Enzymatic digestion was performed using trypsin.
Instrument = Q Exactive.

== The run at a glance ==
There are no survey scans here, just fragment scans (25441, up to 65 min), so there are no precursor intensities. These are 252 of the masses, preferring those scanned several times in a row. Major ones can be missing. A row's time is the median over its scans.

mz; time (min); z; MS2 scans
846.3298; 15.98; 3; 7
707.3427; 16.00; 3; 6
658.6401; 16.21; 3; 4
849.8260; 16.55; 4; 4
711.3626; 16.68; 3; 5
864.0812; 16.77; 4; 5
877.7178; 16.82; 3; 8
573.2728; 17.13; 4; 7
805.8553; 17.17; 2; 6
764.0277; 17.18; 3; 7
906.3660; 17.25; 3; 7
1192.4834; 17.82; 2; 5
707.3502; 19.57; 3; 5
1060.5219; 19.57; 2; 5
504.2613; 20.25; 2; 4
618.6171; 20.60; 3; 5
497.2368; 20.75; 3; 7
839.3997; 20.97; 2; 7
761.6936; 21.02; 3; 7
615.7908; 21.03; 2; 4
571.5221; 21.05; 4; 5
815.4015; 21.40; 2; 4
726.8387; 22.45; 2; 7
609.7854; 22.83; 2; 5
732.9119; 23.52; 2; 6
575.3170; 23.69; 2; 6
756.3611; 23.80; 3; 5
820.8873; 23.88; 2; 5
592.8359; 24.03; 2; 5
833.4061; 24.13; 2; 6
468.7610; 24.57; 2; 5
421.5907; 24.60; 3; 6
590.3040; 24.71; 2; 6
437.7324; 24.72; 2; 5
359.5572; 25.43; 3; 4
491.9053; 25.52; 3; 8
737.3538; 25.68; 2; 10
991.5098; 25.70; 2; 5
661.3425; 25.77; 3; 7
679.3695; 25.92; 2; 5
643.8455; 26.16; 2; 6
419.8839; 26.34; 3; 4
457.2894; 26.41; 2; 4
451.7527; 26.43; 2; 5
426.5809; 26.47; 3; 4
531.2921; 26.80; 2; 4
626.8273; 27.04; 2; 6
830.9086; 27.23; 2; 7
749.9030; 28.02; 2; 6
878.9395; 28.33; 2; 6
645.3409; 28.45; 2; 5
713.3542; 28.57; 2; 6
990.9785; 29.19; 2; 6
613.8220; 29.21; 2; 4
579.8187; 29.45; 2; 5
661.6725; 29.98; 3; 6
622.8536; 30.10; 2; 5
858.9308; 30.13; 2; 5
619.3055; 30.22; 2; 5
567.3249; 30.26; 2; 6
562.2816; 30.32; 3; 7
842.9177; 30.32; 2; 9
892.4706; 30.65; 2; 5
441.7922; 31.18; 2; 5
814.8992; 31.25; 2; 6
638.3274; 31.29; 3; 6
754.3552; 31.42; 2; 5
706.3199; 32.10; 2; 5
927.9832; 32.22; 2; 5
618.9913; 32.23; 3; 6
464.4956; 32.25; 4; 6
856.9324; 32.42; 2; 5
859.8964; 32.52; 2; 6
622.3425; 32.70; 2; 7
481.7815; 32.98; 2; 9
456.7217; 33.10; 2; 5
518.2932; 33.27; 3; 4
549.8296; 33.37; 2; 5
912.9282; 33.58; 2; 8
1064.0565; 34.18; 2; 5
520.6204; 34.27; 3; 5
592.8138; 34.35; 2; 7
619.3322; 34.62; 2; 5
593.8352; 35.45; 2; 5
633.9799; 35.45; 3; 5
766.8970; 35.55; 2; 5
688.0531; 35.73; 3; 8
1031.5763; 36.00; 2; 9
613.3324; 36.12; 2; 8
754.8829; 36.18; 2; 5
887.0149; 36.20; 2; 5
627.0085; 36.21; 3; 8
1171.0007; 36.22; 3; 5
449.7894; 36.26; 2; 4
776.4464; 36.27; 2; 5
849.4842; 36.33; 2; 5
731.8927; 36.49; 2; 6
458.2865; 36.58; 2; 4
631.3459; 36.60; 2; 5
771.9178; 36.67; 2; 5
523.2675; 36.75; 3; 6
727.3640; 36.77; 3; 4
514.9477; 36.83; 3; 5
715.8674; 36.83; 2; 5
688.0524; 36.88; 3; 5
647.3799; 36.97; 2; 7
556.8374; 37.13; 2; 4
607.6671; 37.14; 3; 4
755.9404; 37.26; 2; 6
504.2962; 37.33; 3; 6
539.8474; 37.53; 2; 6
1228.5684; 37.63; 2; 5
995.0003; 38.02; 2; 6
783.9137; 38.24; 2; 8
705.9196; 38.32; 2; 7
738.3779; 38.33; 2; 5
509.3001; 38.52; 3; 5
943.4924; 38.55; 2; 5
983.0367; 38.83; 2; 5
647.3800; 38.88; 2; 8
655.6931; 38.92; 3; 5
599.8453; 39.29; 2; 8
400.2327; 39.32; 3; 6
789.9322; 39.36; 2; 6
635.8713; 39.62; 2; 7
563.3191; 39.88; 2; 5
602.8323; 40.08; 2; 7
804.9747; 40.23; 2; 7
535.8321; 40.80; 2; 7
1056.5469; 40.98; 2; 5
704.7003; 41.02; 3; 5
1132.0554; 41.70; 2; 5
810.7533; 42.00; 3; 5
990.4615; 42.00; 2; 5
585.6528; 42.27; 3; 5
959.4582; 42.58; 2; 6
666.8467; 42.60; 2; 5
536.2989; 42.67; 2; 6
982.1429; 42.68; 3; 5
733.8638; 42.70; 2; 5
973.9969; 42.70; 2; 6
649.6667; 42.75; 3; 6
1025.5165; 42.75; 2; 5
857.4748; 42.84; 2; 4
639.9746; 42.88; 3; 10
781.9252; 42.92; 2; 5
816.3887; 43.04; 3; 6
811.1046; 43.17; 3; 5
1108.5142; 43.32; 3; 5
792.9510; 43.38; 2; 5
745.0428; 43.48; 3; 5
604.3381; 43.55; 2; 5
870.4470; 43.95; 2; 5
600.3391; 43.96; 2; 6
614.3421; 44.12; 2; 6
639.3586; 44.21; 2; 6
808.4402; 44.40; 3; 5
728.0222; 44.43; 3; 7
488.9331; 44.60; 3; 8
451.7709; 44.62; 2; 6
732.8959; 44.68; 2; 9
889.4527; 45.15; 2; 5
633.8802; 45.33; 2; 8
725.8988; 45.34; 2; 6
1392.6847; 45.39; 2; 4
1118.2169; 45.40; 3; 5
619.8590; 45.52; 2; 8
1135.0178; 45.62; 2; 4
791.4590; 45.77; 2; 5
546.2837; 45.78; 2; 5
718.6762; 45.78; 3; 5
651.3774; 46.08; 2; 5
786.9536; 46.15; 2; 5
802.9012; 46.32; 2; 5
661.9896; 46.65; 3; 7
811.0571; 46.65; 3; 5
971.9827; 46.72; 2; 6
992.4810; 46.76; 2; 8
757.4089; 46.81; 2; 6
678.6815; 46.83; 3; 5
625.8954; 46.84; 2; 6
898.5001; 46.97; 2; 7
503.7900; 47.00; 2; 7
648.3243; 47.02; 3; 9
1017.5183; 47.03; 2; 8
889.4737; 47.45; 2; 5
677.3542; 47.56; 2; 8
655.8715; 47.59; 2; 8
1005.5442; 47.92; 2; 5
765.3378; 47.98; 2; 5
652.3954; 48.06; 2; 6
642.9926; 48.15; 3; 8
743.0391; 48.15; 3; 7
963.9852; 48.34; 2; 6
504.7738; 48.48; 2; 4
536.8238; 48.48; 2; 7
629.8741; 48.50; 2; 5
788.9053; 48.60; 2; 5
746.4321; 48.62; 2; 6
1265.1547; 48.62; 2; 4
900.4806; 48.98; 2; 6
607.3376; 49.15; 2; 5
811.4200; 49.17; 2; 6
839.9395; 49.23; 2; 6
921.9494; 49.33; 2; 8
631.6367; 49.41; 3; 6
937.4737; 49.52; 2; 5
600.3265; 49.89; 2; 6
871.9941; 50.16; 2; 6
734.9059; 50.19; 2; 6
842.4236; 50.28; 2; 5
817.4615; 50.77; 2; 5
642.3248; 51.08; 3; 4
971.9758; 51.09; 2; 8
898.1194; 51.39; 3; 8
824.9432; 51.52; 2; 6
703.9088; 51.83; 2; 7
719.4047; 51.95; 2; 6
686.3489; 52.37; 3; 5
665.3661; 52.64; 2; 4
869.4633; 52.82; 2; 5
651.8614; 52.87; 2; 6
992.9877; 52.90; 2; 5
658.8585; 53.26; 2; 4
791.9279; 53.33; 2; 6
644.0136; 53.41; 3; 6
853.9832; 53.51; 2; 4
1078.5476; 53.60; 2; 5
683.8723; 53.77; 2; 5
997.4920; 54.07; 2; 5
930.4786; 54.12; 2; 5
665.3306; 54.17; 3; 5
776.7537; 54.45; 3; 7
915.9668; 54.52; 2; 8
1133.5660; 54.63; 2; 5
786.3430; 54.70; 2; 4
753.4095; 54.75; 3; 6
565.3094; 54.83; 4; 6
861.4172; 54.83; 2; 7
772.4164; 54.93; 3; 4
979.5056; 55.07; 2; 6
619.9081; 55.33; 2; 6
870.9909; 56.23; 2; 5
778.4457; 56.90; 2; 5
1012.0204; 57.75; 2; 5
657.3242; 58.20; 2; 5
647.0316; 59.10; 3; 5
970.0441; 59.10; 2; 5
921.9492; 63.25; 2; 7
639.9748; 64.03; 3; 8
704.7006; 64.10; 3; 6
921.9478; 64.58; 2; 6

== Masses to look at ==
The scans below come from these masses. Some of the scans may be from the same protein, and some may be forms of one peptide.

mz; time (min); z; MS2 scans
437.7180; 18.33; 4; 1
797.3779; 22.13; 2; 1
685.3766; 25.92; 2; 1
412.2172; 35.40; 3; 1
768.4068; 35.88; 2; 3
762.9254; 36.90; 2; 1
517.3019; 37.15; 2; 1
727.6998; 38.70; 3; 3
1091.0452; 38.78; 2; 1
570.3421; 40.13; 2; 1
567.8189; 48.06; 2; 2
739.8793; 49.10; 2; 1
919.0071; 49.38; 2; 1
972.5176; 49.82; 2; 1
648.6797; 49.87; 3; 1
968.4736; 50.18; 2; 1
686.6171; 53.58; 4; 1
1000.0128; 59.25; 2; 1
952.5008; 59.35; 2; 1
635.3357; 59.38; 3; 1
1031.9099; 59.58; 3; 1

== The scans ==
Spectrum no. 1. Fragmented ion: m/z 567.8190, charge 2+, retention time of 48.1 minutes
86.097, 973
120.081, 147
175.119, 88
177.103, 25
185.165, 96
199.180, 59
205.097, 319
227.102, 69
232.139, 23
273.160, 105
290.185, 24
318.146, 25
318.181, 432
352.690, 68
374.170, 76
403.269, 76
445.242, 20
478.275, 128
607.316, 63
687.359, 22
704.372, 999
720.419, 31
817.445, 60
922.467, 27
Assigned peaks: 175.119 -> y1 +R | 232.139 -> y2 +G | 478.275 -> y4 +FV | 607.316 -> y5 +E | 704.372 -> y6 +P | 352.690 -> y6 2+ | 205.097 -> b2 +FG | 318.181 -> b3 +L | 177.103 -> a2 | 290.185 -> a3 | 227.102 -> internal-PE | 374.170 -> internal-PEF | 86.097 -> immonium L/I | 120.081 -> immonium F
Hits:
* FGLIPEFVGR 99%

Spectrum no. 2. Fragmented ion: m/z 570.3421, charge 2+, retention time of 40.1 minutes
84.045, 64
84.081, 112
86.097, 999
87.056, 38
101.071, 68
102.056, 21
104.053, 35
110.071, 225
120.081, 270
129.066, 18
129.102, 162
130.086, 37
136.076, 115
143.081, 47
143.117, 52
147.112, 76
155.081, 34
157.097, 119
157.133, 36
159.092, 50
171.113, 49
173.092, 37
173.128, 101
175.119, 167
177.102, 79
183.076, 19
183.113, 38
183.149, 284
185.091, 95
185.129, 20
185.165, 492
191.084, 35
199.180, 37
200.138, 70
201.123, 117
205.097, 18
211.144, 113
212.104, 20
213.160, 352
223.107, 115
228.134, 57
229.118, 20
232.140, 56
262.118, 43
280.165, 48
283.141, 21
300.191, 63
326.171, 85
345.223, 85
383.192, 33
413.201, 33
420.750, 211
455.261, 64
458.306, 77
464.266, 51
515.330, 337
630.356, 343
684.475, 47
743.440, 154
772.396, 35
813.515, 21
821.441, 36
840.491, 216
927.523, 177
Assigned peaks: 175.119 -> y1 +R | 232.140 -> y2 +G | 345.223 -> y3 +I | 458.306 -> y4 +I | 515.330 -> y5 +G | 630.356 -> y6 +D | 743.440 -> y7 +I | 840.491 -> y8 +P | 420.750 -> y8 2+ | 927.523 -> y9 +S | 464.266 -> y9 2+ | 213.160 -> b2 +VL | 300.191 -> b3 +S | 455.261 -> y9-H2O 2+ | 185.165 -> a2 | 143.117 -> internal-GI-CO | 157.097 -> internal-SP-CO | 171.113 -> internal-GI | 173.128 -> internal-LS-CO | 183.113 -> internal-LS-H2O | 183.149 -> internal-PI-CO | 185.091 -> internal-SP | 201.123 -> internal-LS | 211.144 -> internal-PI | 229.118 -> internal-ID | 326.171 -> internal-PID | 383.192 -> internal-PIDG | 413.201 -> internal-SPID | 86.097 -> immonium L/I
Hits:
* VLSPIDGIIGR 99%

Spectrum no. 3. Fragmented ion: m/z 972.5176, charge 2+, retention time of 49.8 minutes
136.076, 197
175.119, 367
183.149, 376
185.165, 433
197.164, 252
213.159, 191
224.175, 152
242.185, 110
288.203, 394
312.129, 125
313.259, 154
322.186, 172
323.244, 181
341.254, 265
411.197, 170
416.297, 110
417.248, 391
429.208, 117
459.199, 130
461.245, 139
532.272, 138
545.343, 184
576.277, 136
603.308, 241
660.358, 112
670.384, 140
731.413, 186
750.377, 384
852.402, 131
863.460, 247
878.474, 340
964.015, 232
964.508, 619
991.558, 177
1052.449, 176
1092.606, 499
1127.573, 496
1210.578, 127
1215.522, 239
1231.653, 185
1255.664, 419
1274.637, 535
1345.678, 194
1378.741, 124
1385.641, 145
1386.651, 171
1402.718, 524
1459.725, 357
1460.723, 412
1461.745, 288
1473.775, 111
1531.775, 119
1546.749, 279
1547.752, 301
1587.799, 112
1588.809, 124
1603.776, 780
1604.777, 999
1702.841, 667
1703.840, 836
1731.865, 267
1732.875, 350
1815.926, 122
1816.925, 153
Assigned peaks: 175.119 -> y1 +R | 288.203 -> y2 +I | 417.248 -> y3 +E | 532.272 -> y4 +D | 603.308 -> y5 +A | 750.377 -> y6 +F | 863.460 -> y7 +L | 964.508 -> y8 +T | 1127.573 -> y9 +Y | 1274.637 -> y10 +F | 1345.678 -> y11 +A | 1459.725 -> y13 +GG | 1546.749 -> y14 +S | 1603.776 -> y15 +G | 1702.841 -> y16 +V | 1815.926 -> y17 +I | 242.185 -> b2 +KI | 341.254 -> b3 +V | 670.384 -> b8 | 224.175 -> b2-H2O | 323.244 -> b3-H2O | 313.259 -> a3 | 185.165 -> internal-IV-CO | 213.159 -> internal-IV | 136.076 -> immonium Y | 1460.723 -> y13 M+1 | 1547.752 -> y14 M+1 | 1604.777 -> y15 M+1 | 1703.840 -> y16 M+1 | 1816.925 -> y17 M+1
Hits:
* KIVGSGGAFYTLFADEIR 99%

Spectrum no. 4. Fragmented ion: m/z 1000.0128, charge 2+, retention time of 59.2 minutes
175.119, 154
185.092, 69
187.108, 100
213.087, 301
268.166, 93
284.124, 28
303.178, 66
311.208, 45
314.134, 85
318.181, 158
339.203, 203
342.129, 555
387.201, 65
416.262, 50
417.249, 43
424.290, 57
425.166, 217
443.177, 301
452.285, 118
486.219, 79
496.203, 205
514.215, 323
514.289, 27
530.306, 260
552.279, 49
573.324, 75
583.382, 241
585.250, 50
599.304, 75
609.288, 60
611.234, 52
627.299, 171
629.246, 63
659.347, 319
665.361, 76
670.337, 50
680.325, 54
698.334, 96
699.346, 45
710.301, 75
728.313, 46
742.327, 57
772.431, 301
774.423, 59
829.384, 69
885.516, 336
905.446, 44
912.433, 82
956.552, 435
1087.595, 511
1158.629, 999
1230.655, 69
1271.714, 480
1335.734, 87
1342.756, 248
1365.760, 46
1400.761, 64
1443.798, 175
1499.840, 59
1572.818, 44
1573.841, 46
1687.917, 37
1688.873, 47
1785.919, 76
Assigned peaks: 175.119 -> y1 +R | 303.178 -> y2 +Q | 416.262 -> y3 +I | 530.306 -> y4 +N | 659.347 -> y5 +E | 772.431 -> y6 +I | 885.516 -> y7 +L | 956.552 -> y8 +A | 1087.595 -> y9 +M | 1158.629 -> y10 +A | 1271.714 -> y11 +I | 1342.756 -> y12 +A | 1443.798 -> y13 +T | 728.313 -> b7 | 912.433 -> b9 +IA | 710.301 -> b7-H2O | 187.108 -> a2 | 185.092 -> internal-PD-CO | 213.087 -> internal-PD | 342.129 -> internal-PDE | 443.177 -> internal-PDET | 514.215 -> internal-PDETA | 627.299 -> internal-PDETAI
Hits:
* DVPDETAIAMALIENIQR 99%

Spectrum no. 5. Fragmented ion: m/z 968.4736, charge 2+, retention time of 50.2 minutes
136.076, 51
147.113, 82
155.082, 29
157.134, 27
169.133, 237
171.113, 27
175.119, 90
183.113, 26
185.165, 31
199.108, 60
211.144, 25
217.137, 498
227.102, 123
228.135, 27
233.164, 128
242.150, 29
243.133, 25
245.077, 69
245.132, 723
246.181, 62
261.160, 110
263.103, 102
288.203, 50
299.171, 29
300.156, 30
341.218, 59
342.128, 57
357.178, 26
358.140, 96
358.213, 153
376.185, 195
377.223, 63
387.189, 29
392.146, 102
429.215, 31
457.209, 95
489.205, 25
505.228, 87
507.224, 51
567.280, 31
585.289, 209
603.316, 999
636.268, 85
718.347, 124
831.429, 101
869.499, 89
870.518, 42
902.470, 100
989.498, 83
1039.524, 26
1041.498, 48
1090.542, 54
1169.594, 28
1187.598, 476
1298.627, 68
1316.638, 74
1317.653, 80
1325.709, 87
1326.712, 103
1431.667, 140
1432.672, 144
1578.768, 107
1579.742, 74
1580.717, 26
Assigned peaks: 147.113 -> y1 +K | 246.181 -> y2 +V | 377.223 -> y3 +M | 603.316 -> y5 +PE | 718.347 -> y6 +D | 831.429 -> y7 +L | 902.470 -> y8 +A | 989.498 -> y9 +S | 1090.542 -> y10 +T | 1187.598 -> y11 +P | 1316.638 -> y12 +E | 1431.667 -> y13 +D | 245.132 -> b2 +IM | 358.213 -> b3 +L | 1169.594 -> y11-H2O | 1298.627 -> y12-H2O | 217.137 -> a2 | 171.113 -> internal-PT-CO | 199.108 -> internal-PT | 227.102 -> internal-EP | 233.164 -> internal-LF-CO | 245.077 -> internal-DE | 261.160 -> internal-LF | 263.103 -> internal-FD | 300.156 -> internal-ALD | 342.128 -> internal-DEP | 357.178 -> internal-PTSA | 376.185 -> internal-LFD | 387.189 -> internal-SALD | 392.146 -> internal-FDE | 457.209 -> internal-PEMV | 505.228 -> internal-LFDE | 507.224 -> internal-MLFD | 585.289 -> internal-PTSALD | 1317.653 -> y12 M+1 | 1432.672 -> y13 M+1
Hits:
* IMLFDEPTSALDPEMVK 99%

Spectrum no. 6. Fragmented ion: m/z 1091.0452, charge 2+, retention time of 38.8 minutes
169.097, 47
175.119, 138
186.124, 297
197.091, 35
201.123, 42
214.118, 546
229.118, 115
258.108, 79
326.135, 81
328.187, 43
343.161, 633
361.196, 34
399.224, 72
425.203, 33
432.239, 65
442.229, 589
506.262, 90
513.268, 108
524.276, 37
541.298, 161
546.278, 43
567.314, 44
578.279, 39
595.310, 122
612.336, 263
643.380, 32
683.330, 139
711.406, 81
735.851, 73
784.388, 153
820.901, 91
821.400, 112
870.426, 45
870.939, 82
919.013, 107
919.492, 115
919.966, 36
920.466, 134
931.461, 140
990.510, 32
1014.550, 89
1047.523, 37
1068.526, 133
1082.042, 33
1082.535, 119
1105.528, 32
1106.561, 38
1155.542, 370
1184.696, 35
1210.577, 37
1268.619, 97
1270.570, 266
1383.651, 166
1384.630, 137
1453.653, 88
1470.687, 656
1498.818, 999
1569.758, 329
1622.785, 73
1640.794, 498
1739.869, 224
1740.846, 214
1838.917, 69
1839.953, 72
Assigned peaks: 175.119 -> y1 +R | 361.196 -> y2 +W | 432.239 -> y3 +A | 546.278 -> y4 +N | 683.330 -> y5 +H | 784.388 -> y6 +T | 931.461 -> y7 +F | 1068.526 -> y8 +H | 1155.542 -> y9 +S | 578.279 -> y9 2+ | 1270.570 -> y10 +D | 1383.651 -> y11 +I | 1470.687 -> y12 +S | 735.851 -> y12 2+ | 1569.758 -> y13 +V | 1640.794 -> y14 +A | 820.901 -> y14 2+ | 1739.869 -> y15 +V | 870.426 -> y15 2+ | 1838.917 -> y16 +V | 919.966 -> y16 2+ | 214.118 -> b2 +NV | 343.161 -> b3 +E | 442.229 -> b4 +V | 541.298 -> b5 +V | 612.336 -> b6 +A | 711.406 -> b7 +V | 1453.653 -> y12-NH3 | 1622.785 -> y14-H2O | 197.091 -> b2-NH3 | 326.135 -> b3-NH3 | 425.203 -> b4-NH3 | 524.276 -> b5-NH3 | 595.310 -> b6-NH3 | 186.124 -> a2 | 1082.042 -> precursor-H2O 2+ | 1082.535 -> precursor-NH3 2+ | 201.123 -> internal-SI | 229.118 -> internal-VE | 328.187 -> internal-VEV | 399.224 -> internal-EVVA | 821.400 -> y14 2+ M+1
Hits:
* NVEVVAVSIDSHFTHNAWR 99%

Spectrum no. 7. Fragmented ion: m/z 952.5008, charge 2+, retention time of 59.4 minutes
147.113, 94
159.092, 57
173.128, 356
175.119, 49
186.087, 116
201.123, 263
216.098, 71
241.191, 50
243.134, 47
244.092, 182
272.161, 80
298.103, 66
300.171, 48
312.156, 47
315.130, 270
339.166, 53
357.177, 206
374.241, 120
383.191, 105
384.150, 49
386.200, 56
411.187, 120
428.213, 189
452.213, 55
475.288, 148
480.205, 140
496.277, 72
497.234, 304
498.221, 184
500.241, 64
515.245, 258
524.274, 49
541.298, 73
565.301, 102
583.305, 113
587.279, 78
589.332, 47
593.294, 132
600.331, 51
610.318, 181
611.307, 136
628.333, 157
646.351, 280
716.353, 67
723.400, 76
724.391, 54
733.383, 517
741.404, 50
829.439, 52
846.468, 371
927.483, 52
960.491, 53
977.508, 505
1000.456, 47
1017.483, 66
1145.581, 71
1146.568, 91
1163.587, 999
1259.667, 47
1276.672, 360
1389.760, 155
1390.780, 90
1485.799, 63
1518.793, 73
Assigned peaks: 147.113 -> y1 +K | 374.241 -> y3 +NI | 475.288 -> y4 +T | 589.332 -> y5 +N | 646.351 -> y6 +G | 733.383 -> y7 +S | 846.468 -> y8 +L | 977.508 -> y9 +M | 1163.587 -> y10 +W | 1276.672 -> y11 +I | 1389.760 -> y12 +L | 1518.793 -> y13 +E | 201.123 -> b2 +SI | 272.161 -> b3 +A | 386.200 -> b4 +N | 515.245 -> b5 +E | 628.333 -> b6 +L | 741.404 -> b7 +I | 927.483 -> b8 +W | 716.353 -> y7-NH3 | 829.439 -> y8-NH3 | 960.491 -> y9-NH3 | 1145.581 -> y10-H2O | 1146.568 -> y10-NH3 | 497.234 -> b5-H2O | 498.221 -> b5-NH3 | 610.318 -> b6-H2O | 611.307 -> b6-NH3 | 723.400 -> b7-H2O | 724.391 -> b7-NH3 | 173.128 -> a2 | 600.331 -> a6 | 186.087 -> internal-AN | 216.098 -> internal-NT | 243.134 -> internal-EL | 244.092 -> internal-NE | 300.171 -> internal-IW | 315.130 -> internal-ANE | 339.166 -> internal-NEL-H2O | 357.177 -> internal-NEL | 428.213 -> internal-IANE | 159.092 -> immonium W
Hits:
* SIANELIWMLSGNTNIK 99%

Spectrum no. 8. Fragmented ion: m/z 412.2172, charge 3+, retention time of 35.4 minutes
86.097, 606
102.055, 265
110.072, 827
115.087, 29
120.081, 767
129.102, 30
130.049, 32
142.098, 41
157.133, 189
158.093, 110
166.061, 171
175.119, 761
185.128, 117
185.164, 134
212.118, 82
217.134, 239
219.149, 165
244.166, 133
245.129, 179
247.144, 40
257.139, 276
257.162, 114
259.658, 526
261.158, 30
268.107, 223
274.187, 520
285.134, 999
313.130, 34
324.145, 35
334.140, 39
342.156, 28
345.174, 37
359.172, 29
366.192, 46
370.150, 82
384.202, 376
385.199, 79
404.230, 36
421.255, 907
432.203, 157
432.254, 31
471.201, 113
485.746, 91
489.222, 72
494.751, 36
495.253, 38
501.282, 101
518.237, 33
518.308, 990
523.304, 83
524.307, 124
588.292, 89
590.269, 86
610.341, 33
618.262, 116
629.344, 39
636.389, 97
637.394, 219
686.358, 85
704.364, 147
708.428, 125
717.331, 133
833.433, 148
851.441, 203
Assigned peaks: 175.119 -> y1 +R | 274.187 -> y2 +V | 421.255 -> y3 +F | 518.308 -> y4 +P | 259.658 -> y4 2+ | 851.441 -> y7 +FGE | 494.751 -> y8 2+ +H | 247.144 -> b2 +VF | 384.202 -> b3 +H | 588.292 -> b5 +FG | 717.331 -> b6 +E | 359.172 -> b6 2+ | 158.093 -> y1-NH3 | 257.162 -> y2-NH3 | 404.230 -> y3-NH3 | 501.282 -> y4-NH3 | 629.344 -> y5-H2O | 686.358 -> y6-H2O | 833.433 -> y7-H2O | 485.746 -> y8-H2O 2+ | 366.192 -> b3-H2O | 219.149 -> a2 | 217.134 -> internal-PF-CO | 245.129 -> internal-PF | 257.139 -> internal-FH-CO | 285.134 -> internal-FH | 334.140 -> internal-FGE | 342.156 -> internal-HFG | 432.203 -> internal-FHF | 471.201 -> internal-HFGE | 489.222 -> internal-FHFG | 102.055 -> immonium E | 110.072 -> immonium H | 120.081 -> immonium F | 495.253 -> y8 2+ M+1
Hits:
* VFHFGEPFVR 99%

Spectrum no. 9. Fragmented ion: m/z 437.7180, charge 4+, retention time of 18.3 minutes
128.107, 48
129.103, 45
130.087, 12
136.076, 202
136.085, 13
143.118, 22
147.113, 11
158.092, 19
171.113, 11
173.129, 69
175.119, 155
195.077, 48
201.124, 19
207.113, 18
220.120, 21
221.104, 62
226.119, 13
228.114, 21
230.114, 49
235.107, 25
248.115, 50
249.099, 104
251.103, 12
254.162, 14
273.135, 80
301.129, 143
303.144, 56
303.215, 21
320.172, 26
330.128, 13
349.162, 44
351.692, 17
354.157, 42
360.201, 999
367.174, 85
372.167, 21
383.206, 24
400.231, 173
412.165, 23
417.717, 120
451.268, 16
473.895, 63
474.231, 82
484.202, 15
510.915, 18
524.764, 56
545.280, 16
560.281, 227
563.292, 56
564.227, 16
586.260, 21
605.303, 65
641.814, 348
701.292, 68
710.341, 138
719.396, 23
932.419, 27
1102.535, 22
Assigned peaks: 175.119 -> y1 +R | 400.231 -> y3 +PQ | 719.396 -> y5 +YR | 360.201 -> y5 2+ | 417.717 -> y6 2+ +D | 524.764 -> y8 2+ +VD | 560.281 -> y9 2+ +A | 641.814 -> y10 2+ +Y | 710.341 -> y11 2+ +H | 473.895 -> y11 3+ | 201.124 -> b2 +VT | 158.092 -> y1-NH3 | 383.206 -> y3-NH3 | 351.692 -> y5-NH3 2+ | 932.419 -> y7-NH3 | 1102.535 -> y9-NH3 | 173.129 -> a2 | 143.118 -> internal-AV-CO | 171.113 -> internal-AV | 207.113 -> internal-YA-CO | 226.119 -> internal-PQ | 230.114 -> internal-TQ | 235.107 -> internal-YA | 254.162 -> internal-RP | 273.135 -> internal-HY-CO | 301.129 -> internal-HY | 320.172 -> internal-YR | 330.128 -> internal-VDD | 349.162 -> internal-TQH-H2O | 367.174 -> internal-TQH | 372.167 -> internal-HYA | 545.280 -> internal-YRPQ | 136.076 -> immonium Y | 474.231 -> y11 3+ M+1
Hits:
* VTQHYAVDDYRPQR 99%

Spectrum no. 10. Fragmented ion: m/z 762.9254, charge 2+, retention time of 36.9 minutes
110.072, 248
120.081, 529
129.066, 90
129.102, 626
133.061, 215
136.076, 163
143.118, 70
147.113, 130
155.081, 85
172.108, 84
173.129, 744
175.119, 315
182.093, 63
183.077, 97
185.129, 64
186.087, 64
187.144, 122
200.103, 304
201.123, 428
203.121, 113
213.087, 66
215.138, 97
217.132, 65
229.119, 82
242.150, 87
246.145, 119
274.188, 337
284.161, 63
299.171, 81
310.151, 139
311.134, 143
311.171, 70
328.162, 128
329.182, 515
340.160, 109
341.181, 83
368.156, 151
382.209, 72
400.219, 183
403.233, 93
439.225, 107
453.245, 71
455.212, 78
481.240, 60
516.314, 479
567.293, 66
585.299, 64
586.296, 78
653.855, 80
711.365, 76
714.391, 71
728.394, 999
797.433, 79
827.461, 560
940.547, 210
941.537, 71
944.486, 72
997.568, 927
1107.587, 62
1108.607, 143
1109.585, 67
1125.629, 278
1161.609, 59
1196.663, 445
Assigned peaks: 175.119 -> y1 +R | 274.188 -> y2 +V | 403.233 -> y3 +E | 516.314 -> y4 +I | 728.394 -> y6 +PD | 827.461 -> y7 +V | 940.547 -> y8 +I | 997.568 -> y9 +G | 1125.629 -> y10 +Q | 1196.663 -> y11 +A | 201.123 -> b2 +SI | 329.182 -> b3 +Q | 400.219 -> b4 +A | 585.299 -> b6 +QG | 711.365 -> y6-NH3 | 1108.607 -> y10-NH3 | 653.855 -> y12-H2O 2+ | 311.171 -> b3-H2O | 382.209 -> b4-H2O | 567.293 -> b6-H2O | 173.129 -> a2 | 172.108 -> internal-QA-CO | 186.087 -> internal-QG | 200.103 -> internal-QA | 213.087 -> internal-PD | 229.119 -> internal-DI | 242.150 -> internal-IQ | 299.171 -> internal-QGI | 328.162 -> internal-QAQ | 455.212 -> internal-PDIE
Hits:
* SIQAQGIVPDIEVR 99%

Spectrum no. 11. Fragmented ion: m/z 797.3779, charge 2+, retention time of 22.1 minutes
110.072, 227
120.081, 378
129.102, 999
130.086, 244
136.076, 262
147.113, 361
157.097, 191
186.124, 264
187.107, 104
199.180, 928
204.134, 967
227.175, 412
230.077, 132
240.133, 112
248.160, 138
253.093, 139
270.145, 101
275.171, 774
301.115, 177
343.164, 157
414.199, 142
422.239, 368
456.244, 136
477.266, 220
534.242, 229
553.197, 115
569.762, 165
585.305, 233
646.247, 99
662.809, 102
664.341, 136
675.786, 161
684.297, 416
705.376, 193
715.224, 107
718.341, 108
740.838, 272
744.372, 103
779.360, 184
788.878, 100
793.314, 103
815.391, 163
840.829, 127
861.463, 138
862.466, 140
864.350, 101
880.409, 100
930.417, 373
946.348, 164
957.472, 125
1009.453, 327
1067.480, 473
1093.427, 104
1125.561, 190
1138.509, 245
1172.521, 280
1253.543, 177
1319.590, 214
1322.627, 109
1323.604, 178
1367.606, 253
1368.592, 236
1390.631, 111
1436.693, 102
Assigned peaks: 147.113 -> y1 +K | 204.134 -> y2 +G | 275.171 -> y3 +A | 422.239 -> y4 +F | 585.305 -> y5 +Y | 815.391 -> y7 +TE | 930.417 -> y8 +D | 1067.480 -> y9 +H | 534.242 -> y9 2+ | 1138.509 -> y10 +A | 569.762 -> y10 2+ | 1253.543 -> y11 +D | 684.297 -> y12 2+ +N | 740.838 -> y13 2+ +I | 227.175 -> b2 +II | 456.244 -> b4 +ND | 664.341 -> b6 +AH | 779.360 -> b7 +D | 880.409 -> b8 +T | 1009.453 -> b9 +E | 1172.521 -> b10 +Y | 1319.590 -> b11 +F | 1390.631 -> b12 +A | 129.102 -> y1-H2O | 130.086 -> y1-NH3 | 186.124 -> y2-H2O | 187.107 -> y2-NH3 | 675.786 -> y12-NH3 2+ | 199.180 -> a2 | 230.077 -> internal-ND | 253.093 -> internal-HD | 301.115 -> internal-NDA | 343.164 -> internal-IND | 414.199 -> internal-INDA | 110.072 -> immonium H | 120.081 -> immonium F | 136.076 -> immonium Y
Hits:
* IINDAHDTEYFAGK 99%

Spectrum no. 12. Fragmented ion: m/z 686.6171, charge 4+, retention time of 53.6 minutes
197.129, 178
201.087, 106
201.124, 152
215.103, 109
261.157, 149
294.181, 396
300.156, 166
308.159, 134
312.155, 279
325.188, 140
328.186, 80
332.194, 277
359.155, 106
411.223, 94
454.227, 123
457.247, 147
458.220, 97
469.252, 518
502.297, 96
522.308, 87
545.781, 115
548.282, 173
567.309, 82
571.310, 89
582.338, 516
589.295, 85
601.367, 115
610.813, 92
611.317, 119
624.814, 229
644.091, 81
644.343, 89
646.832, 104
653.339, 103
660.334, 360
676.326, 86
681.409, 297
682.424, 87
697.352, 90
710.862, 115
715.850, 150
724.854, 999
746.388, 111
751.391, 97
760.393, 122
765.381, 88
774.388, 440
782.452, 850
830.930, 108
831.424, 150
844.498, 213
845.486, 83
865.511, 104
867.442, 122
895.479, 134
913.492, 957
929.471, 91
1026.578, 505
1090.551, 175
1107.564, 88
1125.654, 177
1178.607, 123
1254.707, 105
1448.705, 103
Assigned peaks: 261.157 -> y3 +GGK | 332.194 -> y4 +A | 469.252 -> y5 +H | 582.338 -> y6 +L | 681.409 -> y7 +V | 782.452 -> y8 +T | 913.492 -> y9 +M | 457.247 -> y9 2+ | 1026.578 -> y10 +I | 1125.654 -> y11 +V | 1254.707 -> y12 +E | 644.091 -> y25 4+ | 895.479 -> y9-H2O | 300.156 -> internal-AEV | 312.155 -> internal-PVD | 359.155 -> internal-SAAE | 411.223 -> internal-PVDV | 548.282 -> internal-PVDVH | 644.343 -> y25 4+ M+1
Hits:
* GIPVDVHKEEGVSAAEVIMTVLHAGGK 90%
Likely interfering peptide: NPLELVDVADQLKDVDFK [z=3] - 294.181 -> y2 | 325.188 -> b3 | 454.227 -> b4 | 1107.564 -> y9 | 1178.607 -> y10

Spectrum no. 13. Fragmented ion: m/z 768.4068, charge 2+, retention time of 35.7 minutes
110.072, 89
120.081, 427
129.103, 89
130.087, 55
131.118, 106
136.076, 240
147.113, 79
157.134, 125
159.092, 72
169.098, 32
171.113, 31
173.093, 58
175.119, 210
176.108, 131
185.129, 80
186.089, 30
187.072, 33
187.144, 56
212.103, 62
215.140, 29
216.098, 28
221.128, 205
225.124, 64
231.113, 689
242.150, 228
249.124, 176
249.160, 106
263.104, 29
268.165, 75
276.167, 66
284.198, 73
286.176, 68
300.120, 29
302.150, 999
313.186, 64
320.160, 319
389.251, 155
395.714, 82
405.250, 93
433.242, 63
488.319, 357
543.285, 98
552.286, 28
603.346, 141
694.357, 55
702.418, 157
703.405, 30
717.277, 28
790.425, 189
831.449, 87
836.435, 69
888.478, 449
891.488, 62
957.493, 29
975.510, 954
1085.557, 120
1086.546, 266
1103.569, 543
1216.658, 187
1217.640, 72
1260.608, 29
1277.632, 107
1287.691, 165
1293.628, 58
Assigned peaks: 175.119 -> y1 +R | 276.167 -> y2 +T | 389.251 -> y3 +L | 488.319 -> y4 +V | 603.346 -> y5 +D | 702.418 -> y6 +V | 888.478 -> y8 +GE | 975.510 -> y9 +S | 1103.569 -> y10 +Q | 552.286 -> y10 2+ | 1216.658 -> y11 +L | 1287.691 -> y12 +A | 249.124 -> b2 +FT | 320.160 -> b3 +A | 433.242 -> b4 +L | 957.493 -> y9-H2O | 1085.557 -> y10-H2O | 1086.546 -> y10-NH3 | 231.113 -> b2-H2O | 302.150 -> b3-H2O | 221.128 -> a2 | 405.250 -> a4 | 157.134 -> internal-AL-CO | 173.093 -> internal-TA | 185.129 -> internal-AL | 187.072 -> internal-GE | 187.144 -> internal-LT-CO | 215.140 -> internal-LT | 216.098 -> internal-QS | 242.150 -> internal-LQ | 268.165 -> internal-TAL-H2O | 286.176 -> internal-TAL | 313.186 -> internal-ALQ | 120.081 -> immonium F
Hits:
* FTALQSGEVDVLTR 99%

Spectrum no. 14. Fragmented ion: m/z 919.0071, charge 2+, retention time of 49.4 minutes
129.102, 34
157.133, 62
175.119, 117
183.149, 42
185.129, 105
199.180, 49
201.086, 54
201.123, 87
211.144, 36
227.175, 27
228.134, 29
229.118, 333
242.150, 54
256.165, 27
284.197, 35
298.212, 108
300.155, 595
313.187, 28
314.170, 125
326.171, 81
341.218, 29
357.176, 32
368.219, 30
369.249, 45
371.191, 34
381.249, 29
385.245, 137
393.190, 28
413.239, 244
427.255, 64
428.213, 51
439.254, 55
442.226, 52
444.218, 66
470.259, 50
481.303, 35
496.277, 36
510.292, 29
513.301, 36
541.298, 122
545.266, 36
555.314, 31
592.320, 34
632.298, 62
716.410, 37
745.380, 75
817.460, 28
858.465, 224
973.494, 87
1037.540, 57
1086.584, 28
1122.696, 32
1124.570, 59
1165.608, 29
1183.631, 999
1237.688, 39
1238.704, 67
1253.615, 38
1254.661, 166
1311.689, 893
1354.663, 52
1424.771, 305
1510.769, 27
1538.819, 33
Assigned peaks: 175.119 -> y1 +R | 444.218 -> y4 +GPD | 545.266 -> y5 +T | 632.298 -> y6 +S | 745.380 -> y7 +I | 858.465 -> y8 +I | 973.494 -> y9 +D | 1086.584 -> y10 +I | 1183.631 -> y11 +P | 592.320 -> y11 2+ | 1254.661 -> y12 +A | 1311.689 -> y13 +G | 1424.771 -> y14 +I | 229.118 -> b2 +VE | 300.155 -> b3 +A | 413.239 -> b4 +L | 1165.608 -> y11-H2O | 201.123 -> a2 | 385.245 -> a4 | 183.149 -> internal-PI-CO | 199.180 -> internal-LI-CO | 201.086 -> internal-EA | 211.144 -> internal-PI | 227.175 -> internal-LI | 242.150 -> internal-IGA | 284.197 -> internal-LIG | 314.170 -> internal-EAL | 326.171 -> internal-PID | 427.255 -> internal-EALI | 439.254 -> internal-PIDI
Hits:
* VEALIGAPIDIISTGPDR 99%
Likely interfering peptide: AIIALTESGYTPLIMSR [z=2] - 185.129 -> b2 | 298.212 -> b3 | 369.249 -> b4 | 393.190 -> y3 | 716.410 -> y6 | 817.460 -> y7 | 1037.540 -> y9 | 1124.570 -> y10 | 1253.615 -> y11 | 1354.663 -> y12

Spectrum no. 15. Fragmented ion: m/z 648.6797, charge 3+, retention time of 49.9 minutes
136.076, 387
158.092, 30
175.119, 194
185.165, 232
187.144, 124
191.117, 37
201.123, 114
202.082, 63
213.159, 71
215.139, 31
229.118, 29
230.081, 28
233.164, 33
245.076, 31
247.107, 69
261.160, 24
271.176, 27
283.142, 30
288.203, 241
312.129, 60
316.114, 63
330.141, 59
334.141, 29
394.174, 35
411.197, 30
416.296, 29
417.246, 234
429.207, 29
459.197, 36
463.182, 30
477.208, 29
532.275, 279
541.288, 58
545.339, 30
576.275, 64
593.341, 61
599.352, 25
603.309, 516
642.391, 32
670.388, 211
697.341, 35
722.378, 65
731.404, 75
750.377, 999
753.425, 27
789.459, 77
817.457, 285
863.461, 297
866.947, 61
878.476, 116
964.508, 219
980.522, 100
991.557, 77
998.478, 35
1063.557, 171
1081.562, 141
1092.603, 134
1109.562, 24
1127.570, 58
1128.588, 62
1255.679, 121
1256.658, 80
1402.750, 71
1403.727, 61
Same neutral mass as scan 3, at another charge and at about the same time. Shared peaks include that scan's y2, y3, y4, y5, y6, y7, y8 and y9.
Assigned peaks: 175.119 -> y1 +R | 288.203 -> y2 +I | 417.246 -> y3 +E | 532.275 -> y4 +D | 603.309 -> y5 +A | 750.377 -> y6 +F | 863.461 -> y7 +L | 964.508 -> y8 +T | 1127.570 -> y9 +Y | 599.352 -> b7 | 670.388 -> b8 +A | 817.457 -> b9 +F | 980.522 -> b10 +Y | 1081.562 -> b11 +T | 541.288 -> b11 2+ | 158.092 -> y1-NH3 | 271.176 -> y2-NH3 | 1109.562 -> y9-H2O | 1063.557 -> b11-H2O | 642.391 -> a8 | 789.459 -> a9 | 185.165 -> internal-IV-CO | 187.144 -> internal-TL-CO | 202.082 -> internal-GSG | 213.159 -> internal-IV | 215.139 -> internal-TL | 233.164 -> internal-LF-CO | 245.076 -> internal-DE | 261.160 -> internal-LF | 316.114 -> internal-ADE | 334.141 -> internal-FAD | 463.182 -> internal-FADE | 136.076 -> immonium Y
Hits:
* KIVGSGGAFYTLFADEIR 99%

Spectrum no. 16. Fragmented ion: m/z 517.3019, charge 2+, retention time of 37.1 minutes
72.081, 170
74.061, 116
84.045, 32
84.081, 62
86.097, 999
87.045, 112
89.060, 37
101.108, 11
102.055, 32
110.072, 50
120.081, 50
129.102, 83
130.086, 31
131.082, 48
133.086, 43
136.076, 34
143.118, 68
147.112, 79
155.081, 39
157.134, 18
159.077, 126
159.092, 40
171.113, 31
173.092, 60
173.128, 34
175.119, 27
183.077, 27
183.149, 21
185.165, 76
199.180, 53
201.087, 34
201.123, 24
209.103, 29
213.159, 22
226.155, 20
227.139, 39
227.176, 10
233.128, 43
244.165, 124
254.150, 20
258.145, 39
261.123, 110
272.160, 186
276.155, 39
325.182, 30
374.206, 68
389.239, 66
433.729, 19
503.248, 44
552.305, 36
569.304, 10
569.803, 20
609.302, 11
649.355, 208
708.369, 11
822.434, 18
Assigned peaks: 147.112 -> y1 +K | 276.155 -> y2 +E | 389.239 -> y3 +L | 552.305 -> y4 +Y | 649.355 -> y5 +P | 325.182 -> y5 2+ | 159.077 -> b2 +TG | 272.160 -> b3 +L | 129.102 -> y1-H2O | 130.086 -> y1-NH3 | 258.145 -> y2-H2O | 254.150 -> b3-H2O | 74.061 -> a1 | 131.082 -> a2 | 244.165 -> a3 | 143.118 -> internal-GL-CO | 171.113 -> internal-GL | 199.180 -> internal-LL-CO | 227.176 -> internal-LL | 233.128 -> internal-PY-CO | 261.123 -> internal-PY | 374.206 -> internal-LPY | 503.248 -> internal-PYLE | 84.045 -> immonium E-H2O | 84.081 -> immonium K-NH3 | 86.097 -> immonium L/I | 101.108 -> immonium K | 102.055 -> immonium E | 136.076 -> immonium Y
Hits:
* TGLLPYLEK 99%

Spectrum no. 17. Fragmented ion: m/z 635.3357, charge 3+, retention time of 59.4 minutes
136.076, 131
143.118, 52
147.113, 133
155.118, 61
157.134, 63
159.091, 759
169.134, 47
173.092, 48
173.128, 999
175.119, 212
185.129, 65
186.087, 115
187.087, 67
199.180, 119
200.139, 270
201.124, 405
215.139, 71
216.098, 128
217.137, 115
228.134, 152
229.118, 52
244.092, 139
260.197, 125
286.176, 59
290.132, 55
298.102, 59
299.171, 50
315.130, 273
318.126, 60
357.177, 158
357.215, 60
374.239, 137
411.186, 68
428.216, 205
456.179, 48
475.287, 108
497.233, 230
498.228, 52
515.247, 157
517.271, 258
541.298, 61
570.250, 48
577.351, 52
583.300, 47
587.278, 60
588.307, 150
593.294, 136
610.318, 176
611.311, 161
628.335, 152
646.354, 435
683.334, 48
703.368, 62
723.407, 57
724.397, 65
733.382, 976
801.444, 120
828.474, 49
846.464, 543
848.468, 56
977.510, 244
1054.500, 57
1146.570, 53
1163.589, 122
Same neutral mass as scan 7, at another charge and at about the same time. Shared peaks include that scan's y1, y3, y4, y6, y7, y8, y9 and y10.
Assigned peaks: 147.113 -> y1 +K | 260.197 -> y2 +I | 374.239 -> y3 +N | 475.287 -> y4 +T | 646.354 -> y6 +GN | 733.382 -> y7 +S | 846.464 -> y8 +L | 977.510 -> y9 +M | 1163.589 -> y10 +W | 201.124 -> b2 +SI | 515.247 -> b5 +ANE | 628.335 -> b6 +L | 357.215 -> y3-NH3 | 1146.570 -> y10-NH3 | 497.233 -> b5-H2O | 610.318 -> b6-H2O | 611.311 -> b6-NH3 | 723.407 -> b7-H2O | 173.128 -> a2 | 157.134 -> internal-IA-CO | 185.129 -> internal-IA | 186.087 -> internal-AN | 200.139 -> internal-NI-CO | 216.098 -> internal-NT | 228.134 -> internal-NI | 244.092 -> internal-NE | 290.132 -> internal-WM-CO | 299.171 -> internal-IAN | 315.130 -> internal-ANE | 318.126 -> internal-WM | 357.177 -> internal-NEL | 428.216 -> internal-IANE | 159.091 -> immonium W
Hits:
* SIANELIWMLSGNTNIK 99%

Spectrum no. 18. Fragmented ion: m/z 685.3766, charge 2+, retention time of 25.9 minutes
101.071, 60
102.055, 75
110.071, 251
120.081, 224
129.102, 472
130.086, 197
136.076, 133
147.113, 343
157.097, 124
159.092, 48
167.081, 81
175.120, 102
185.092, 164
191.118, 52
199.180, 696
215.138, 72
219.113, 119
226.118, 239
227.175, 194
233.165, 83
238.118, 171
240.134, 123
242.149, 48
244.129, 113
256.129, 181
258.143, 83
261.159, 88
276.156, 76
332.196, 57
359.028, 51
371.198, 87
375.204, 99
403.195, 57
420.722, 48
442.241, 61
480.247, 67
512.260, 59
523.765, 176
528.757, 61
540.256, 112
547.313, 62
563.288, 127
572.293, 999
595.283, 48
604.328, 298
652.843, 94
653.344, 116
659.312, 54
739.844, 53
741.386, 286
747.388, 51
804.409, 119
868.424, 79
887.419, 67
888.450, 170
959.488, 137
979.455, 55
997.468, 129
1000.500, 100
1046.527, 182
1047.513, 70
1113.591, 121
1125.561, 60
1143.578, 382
Assigned peaks: 147.113 -> y1 +K | 276.156 -> y2 +E | 547.313 -> y5 +TGL | 604.328 -> y6 +G | 741.386 -> y7 +H | 371.198 -> y7 2+ | 888.450 -> y8 +F | 959.488 -> y9 +A | 480.247 -> y9 2+ | 1046.527 -> y10 +S | 523.765 -> y10 2+ | 1143.578 -> y11 +P | 572.293 -> y11 2+ | 227.175 -> b2 +LL | 129.102 -> y1-H2O | 130.086 -> y1-NH3 | 258.143 -> y2-H2O | 1125.561 -> y11-H2O | 563.288 -> y11-H2O 2+ | 199.180 -> a2 | 157.097 -> internal-PS-CO | 167.081 -> internal-PS-H2O | 185.092 -> internal-PS | 191.118 -> internal-AF-CO | 219.113 -> internal-AF | 238.118 -> internal-PSA-H2O | 256.129 -> internal-PSA | 403.195 -> internal-PSAF | 540.256 -> internal-PSAFH | 102.055 -> immonium E | 110.071 -> immonium H | 120.081 -> immonium F
Hits:
* LLPSAFHGTGLEK 99%
Likely interfering peptide: GSVAFLITSDEEGPAHHGTK [z=3] - 244.129 -> b3 | 442.241 -> y4 | 747.388 -> y7 | 804.409 -> y8

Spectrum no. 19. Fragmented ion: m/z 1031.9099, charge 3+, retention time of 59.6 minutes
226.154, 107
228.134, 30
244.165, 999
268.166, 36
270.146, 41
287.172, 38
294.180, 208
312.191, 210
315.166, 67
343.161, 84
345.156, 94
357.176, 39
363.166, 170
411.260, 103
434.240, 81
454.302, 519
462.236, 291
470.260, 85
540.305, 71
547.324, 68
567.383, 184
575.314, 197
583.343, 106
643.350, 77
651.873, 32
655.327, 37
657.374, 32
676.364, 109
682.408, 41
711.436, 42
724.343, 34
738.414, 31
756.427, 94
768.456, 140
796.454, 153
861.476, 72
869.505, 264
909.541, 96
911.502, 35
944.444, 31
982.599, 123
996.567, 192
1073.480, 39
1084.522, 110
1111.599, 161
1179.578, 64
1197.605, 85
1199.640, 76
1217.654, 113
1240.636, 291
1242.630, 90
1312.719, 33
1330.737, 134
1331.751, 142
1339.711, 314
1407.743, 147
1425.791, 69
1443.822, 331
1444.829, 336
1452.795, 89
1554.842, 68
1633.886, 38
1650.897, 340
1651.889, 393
Assigned peaks: 244.165 -> y2 +PK | 454.302 -> y4 +PI | 567.383 -> y5 +L | 682.408 -> y6 +D | 796.454 -> y7 +N | 909.541 -> y8 +L | 996.567 -> y9 +S | 1111.599 -> y10 +D | 1240.636 -> y11 +E | 1339.711 -> y12 +V | 1452.795 -> y13 +I | 1650.897 -> y15 +PT | 363.166 -> b3 +FSQ | 462.236 -> b4 +V | 575.314 -> b5 +I | 676.364 -> b6 +T | 861.476 -> b8 +GK | 1217.654 -> b12 | 1330.737 -> b13 +L | 1443.822 -> b14 +L | 1425.791 -> b27 2+ | 226.154 -> y2-H2O | 345.156 -> b3-H2O | 1199.640 -> b12-H2O | 1312.719 -> b13-H2O | 434.240 -> a4 | 547.324 -> a5 | 228.134 -> internal-QV | 270.146 -> internal-PTA | 287.172 -> internal-TGK | 294.180 -> internal-LPT-H2O | 312.191 -> internal-LPT | 315.166 -> internal-SQV | 343.161 -> internal-LND | 357.176 -> internal-PTAS | 411.260 -> internal-SLLP | 470.260 -> internal-PTASL | 540.305 -> internal-PTIVE | 583.343 -> internal-PTASLL | 655.327 -> internal-PTIVED | 1331.751 -> b13 M+1 | 1444.829 -> b14 M+1 | 1651.889 -> y15 M+1
Hits:
* FSQVITGKPTASLLPTIVEDSLNDLPIPK 99%

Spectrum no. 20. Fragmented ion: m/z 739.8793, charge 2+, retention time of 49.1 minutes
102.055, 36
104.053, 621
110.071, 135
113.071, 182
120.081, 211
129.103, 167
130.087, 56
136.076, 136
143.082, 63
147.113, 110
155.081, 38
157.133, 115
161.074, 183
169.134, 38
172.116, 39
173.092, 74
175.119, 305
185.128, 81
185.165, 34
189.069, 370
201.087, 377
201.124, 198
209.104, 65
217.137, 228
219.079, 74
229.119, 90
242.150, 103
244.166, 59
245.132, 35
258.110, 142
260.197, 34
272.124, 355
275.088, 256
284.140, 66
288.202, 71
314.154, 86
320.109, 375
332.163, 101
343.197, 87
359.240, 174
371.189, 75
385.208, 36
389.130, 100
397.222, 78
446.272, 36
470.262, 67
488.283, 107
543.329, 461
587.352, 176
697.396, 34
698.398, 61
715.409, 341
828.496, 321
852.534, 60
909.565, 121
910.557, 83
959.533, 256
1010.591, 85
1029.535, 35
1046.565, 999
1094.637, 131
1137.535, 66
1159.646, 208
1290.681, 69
Assigned peaks: 175.119 -> y1 +R | 288.202 -> y2 +I | 359.240 -> y3 +A | 488.283 -> y4 +E | 587.352 -> y5 +V | 715.409 -> y6 +Q | 828.496 -> y7 +L | 959.533 -> y8 +M | 1046.565 -> y9 +S | 1159.646 -> y10 +I | 1290.681 -> y11 +M | 189.069 -> b2 +GM | 320.109 -> b3 +M | 697.396 -> y6-H2O | 1029.535 -> y9-NH3 | 161.074 -> a2 | 157.133 -> internal-AI-CO | 173.092 -> internal-EA-CO | 185.128 -> internal-AI | 201.087 -> internal-EA | 201.124 -> internal-IS | 217.137 -> internal-MI-CO | 219.079 -> internal-SM | 229.119 -> internal-VE | 242.150 -> internal-LQ | 245.132 -> internal-MI | 314.154 -> internal-MIS-H2O | 332.163 -> internal-MIS | 470.262 -> internal-LQVE | 102.055 -> immonium E | 104.053 -> immonium M
Hits:
* GMMISMLQVEAIR 99%

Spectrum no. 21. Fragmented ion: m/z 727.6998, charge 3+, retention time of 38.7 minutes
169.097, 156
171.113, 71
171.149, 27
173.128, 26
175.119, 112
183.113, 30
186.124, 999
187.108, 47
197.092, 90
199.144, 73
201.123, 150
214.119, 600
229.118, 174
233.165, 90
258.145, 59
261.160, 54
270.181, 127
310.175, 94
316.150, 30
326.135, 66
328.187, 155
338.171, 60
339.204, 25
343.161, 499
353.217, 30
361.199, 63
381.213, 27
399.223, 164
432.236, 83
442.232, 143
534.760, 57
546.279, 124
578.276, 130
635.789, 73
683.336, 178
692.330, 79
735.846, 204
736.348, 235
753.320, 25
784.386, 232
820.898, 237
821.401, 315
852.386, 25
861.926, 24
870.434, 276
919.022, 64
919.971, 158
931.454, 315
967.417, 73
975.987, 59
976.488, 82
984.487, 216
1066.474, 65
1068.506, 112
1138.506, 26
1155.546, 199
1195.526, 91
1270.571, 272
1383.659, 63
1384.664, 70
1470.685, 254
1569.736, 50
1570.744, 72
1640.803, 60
Same neutral mass as scan 6, in a different charge state and at about the same time. Shared peaks include scan 6's y10, y11, y12, y12 2+, y14, y14 2+, y15 2+ and y16 2+.
Assigned peaks: 175.119 -> y1 +R | 361.199 -> y2 +W | 432.236 -> y3 +A | 546.279 -> y4 +N | 683.336 -> y5 +H | 784.386 -> y6 +T | 931.454 -> y7 +F | 1068.506 -> y8 +H | 534.760 -> y8 2+ | 1155.546 -> y9 +S | 578.276 -> y9 2+ | 1270.571 -> y10 +D | 635.789 -> y10 2+ | 1383.659 -> y11 +I | 692.330 -> y11 2+ | 1470.685 -> y12 +S | 735.846 -> y12 2+ | 1640.803 -> y14 +AV | 820.898 -> y14 2+ | 870.434 -> y15 2+ +V | 919.971 -> y16 2+ +V | 984.487 -> y17 2+ +E | 214.119 -> b2 +NV | 343.161 -> b3 +E | 442.232 -> b4 +V | 861.926 -> y15-NH3 2+ | 197.092 -> b2-NH3 | 326.135 -> b3-NH3 | 186.124 -> a2 | 169.097 -> internal-VS-H2O | 171.113 -> internal-VA | 171.149 -> internal-VV-CO | 173.128 -> internal-SI-CO | 183.113 -> internal-SI-H2O | 187.108 -> internal-VS | 199.144 -> internal-VV | 201.123 -> internal-SI | 229.118 -> internal-VE | 258.145 -> internal-AVS | 270.181 -> internal-VVA | 310.175 -> internal-VEV-H2O | 316.150 -> internal-SID | 328.187 -> internal-VEV | 399.223 -> internal-EVVA | 736.348 -> y12 2+ M+1 | 821.401 -> y14 2+ M+1 | 1384.664 -> y11 M+1
Hits:
* NVEVVAVSIDSHFTHNAWR 99%

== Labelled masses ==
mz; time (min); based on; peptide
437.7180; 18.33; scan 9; VTQHYAVDDYRPQR
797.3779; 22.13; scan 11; IINDAHDTEYFAGK
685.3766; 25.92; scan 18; LLPSAFHGTGLEK
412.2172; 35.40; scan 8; VFHFGEPFVR
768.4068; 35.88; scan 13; FTALQSGEVDVLTR
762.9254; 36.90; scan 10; SIQAQGIVPDIEVR
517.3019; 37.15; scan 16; TGLLPYLEK
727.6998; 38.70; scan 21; NVEVVAVSIDSHFTHNAWR
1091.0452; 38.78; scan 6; NVEVVAVSIDSHFTHNAWR
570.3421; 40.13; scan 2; VLSPIDGIIGR
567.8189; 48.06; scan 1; FGLIPEFVGR
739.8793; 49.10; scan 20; GMMISMLQVEAIR
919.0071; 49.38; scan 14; VEALIGAPIDIISTGPDR
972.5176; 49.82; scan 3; KIVGSGGAFYTLFADEIR
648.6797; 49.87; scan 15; KIVGSGGAFYTLFADEIR
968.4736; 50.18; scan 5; IMLFDEPTSALDPEMVK
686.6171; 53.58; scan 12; GIPVDVHKEEGVSAAEVIMTVLHAGGK
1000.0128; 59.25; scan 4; DVPDETAIAMALIENIQR
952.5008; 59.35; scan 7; SIANELIWMLSGNTNIK
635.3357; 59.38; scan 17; SIANELIWMLSGNTNIK
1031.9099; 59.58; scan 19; FSQVITGKPTASLLPTIVEDSLNDLPIPK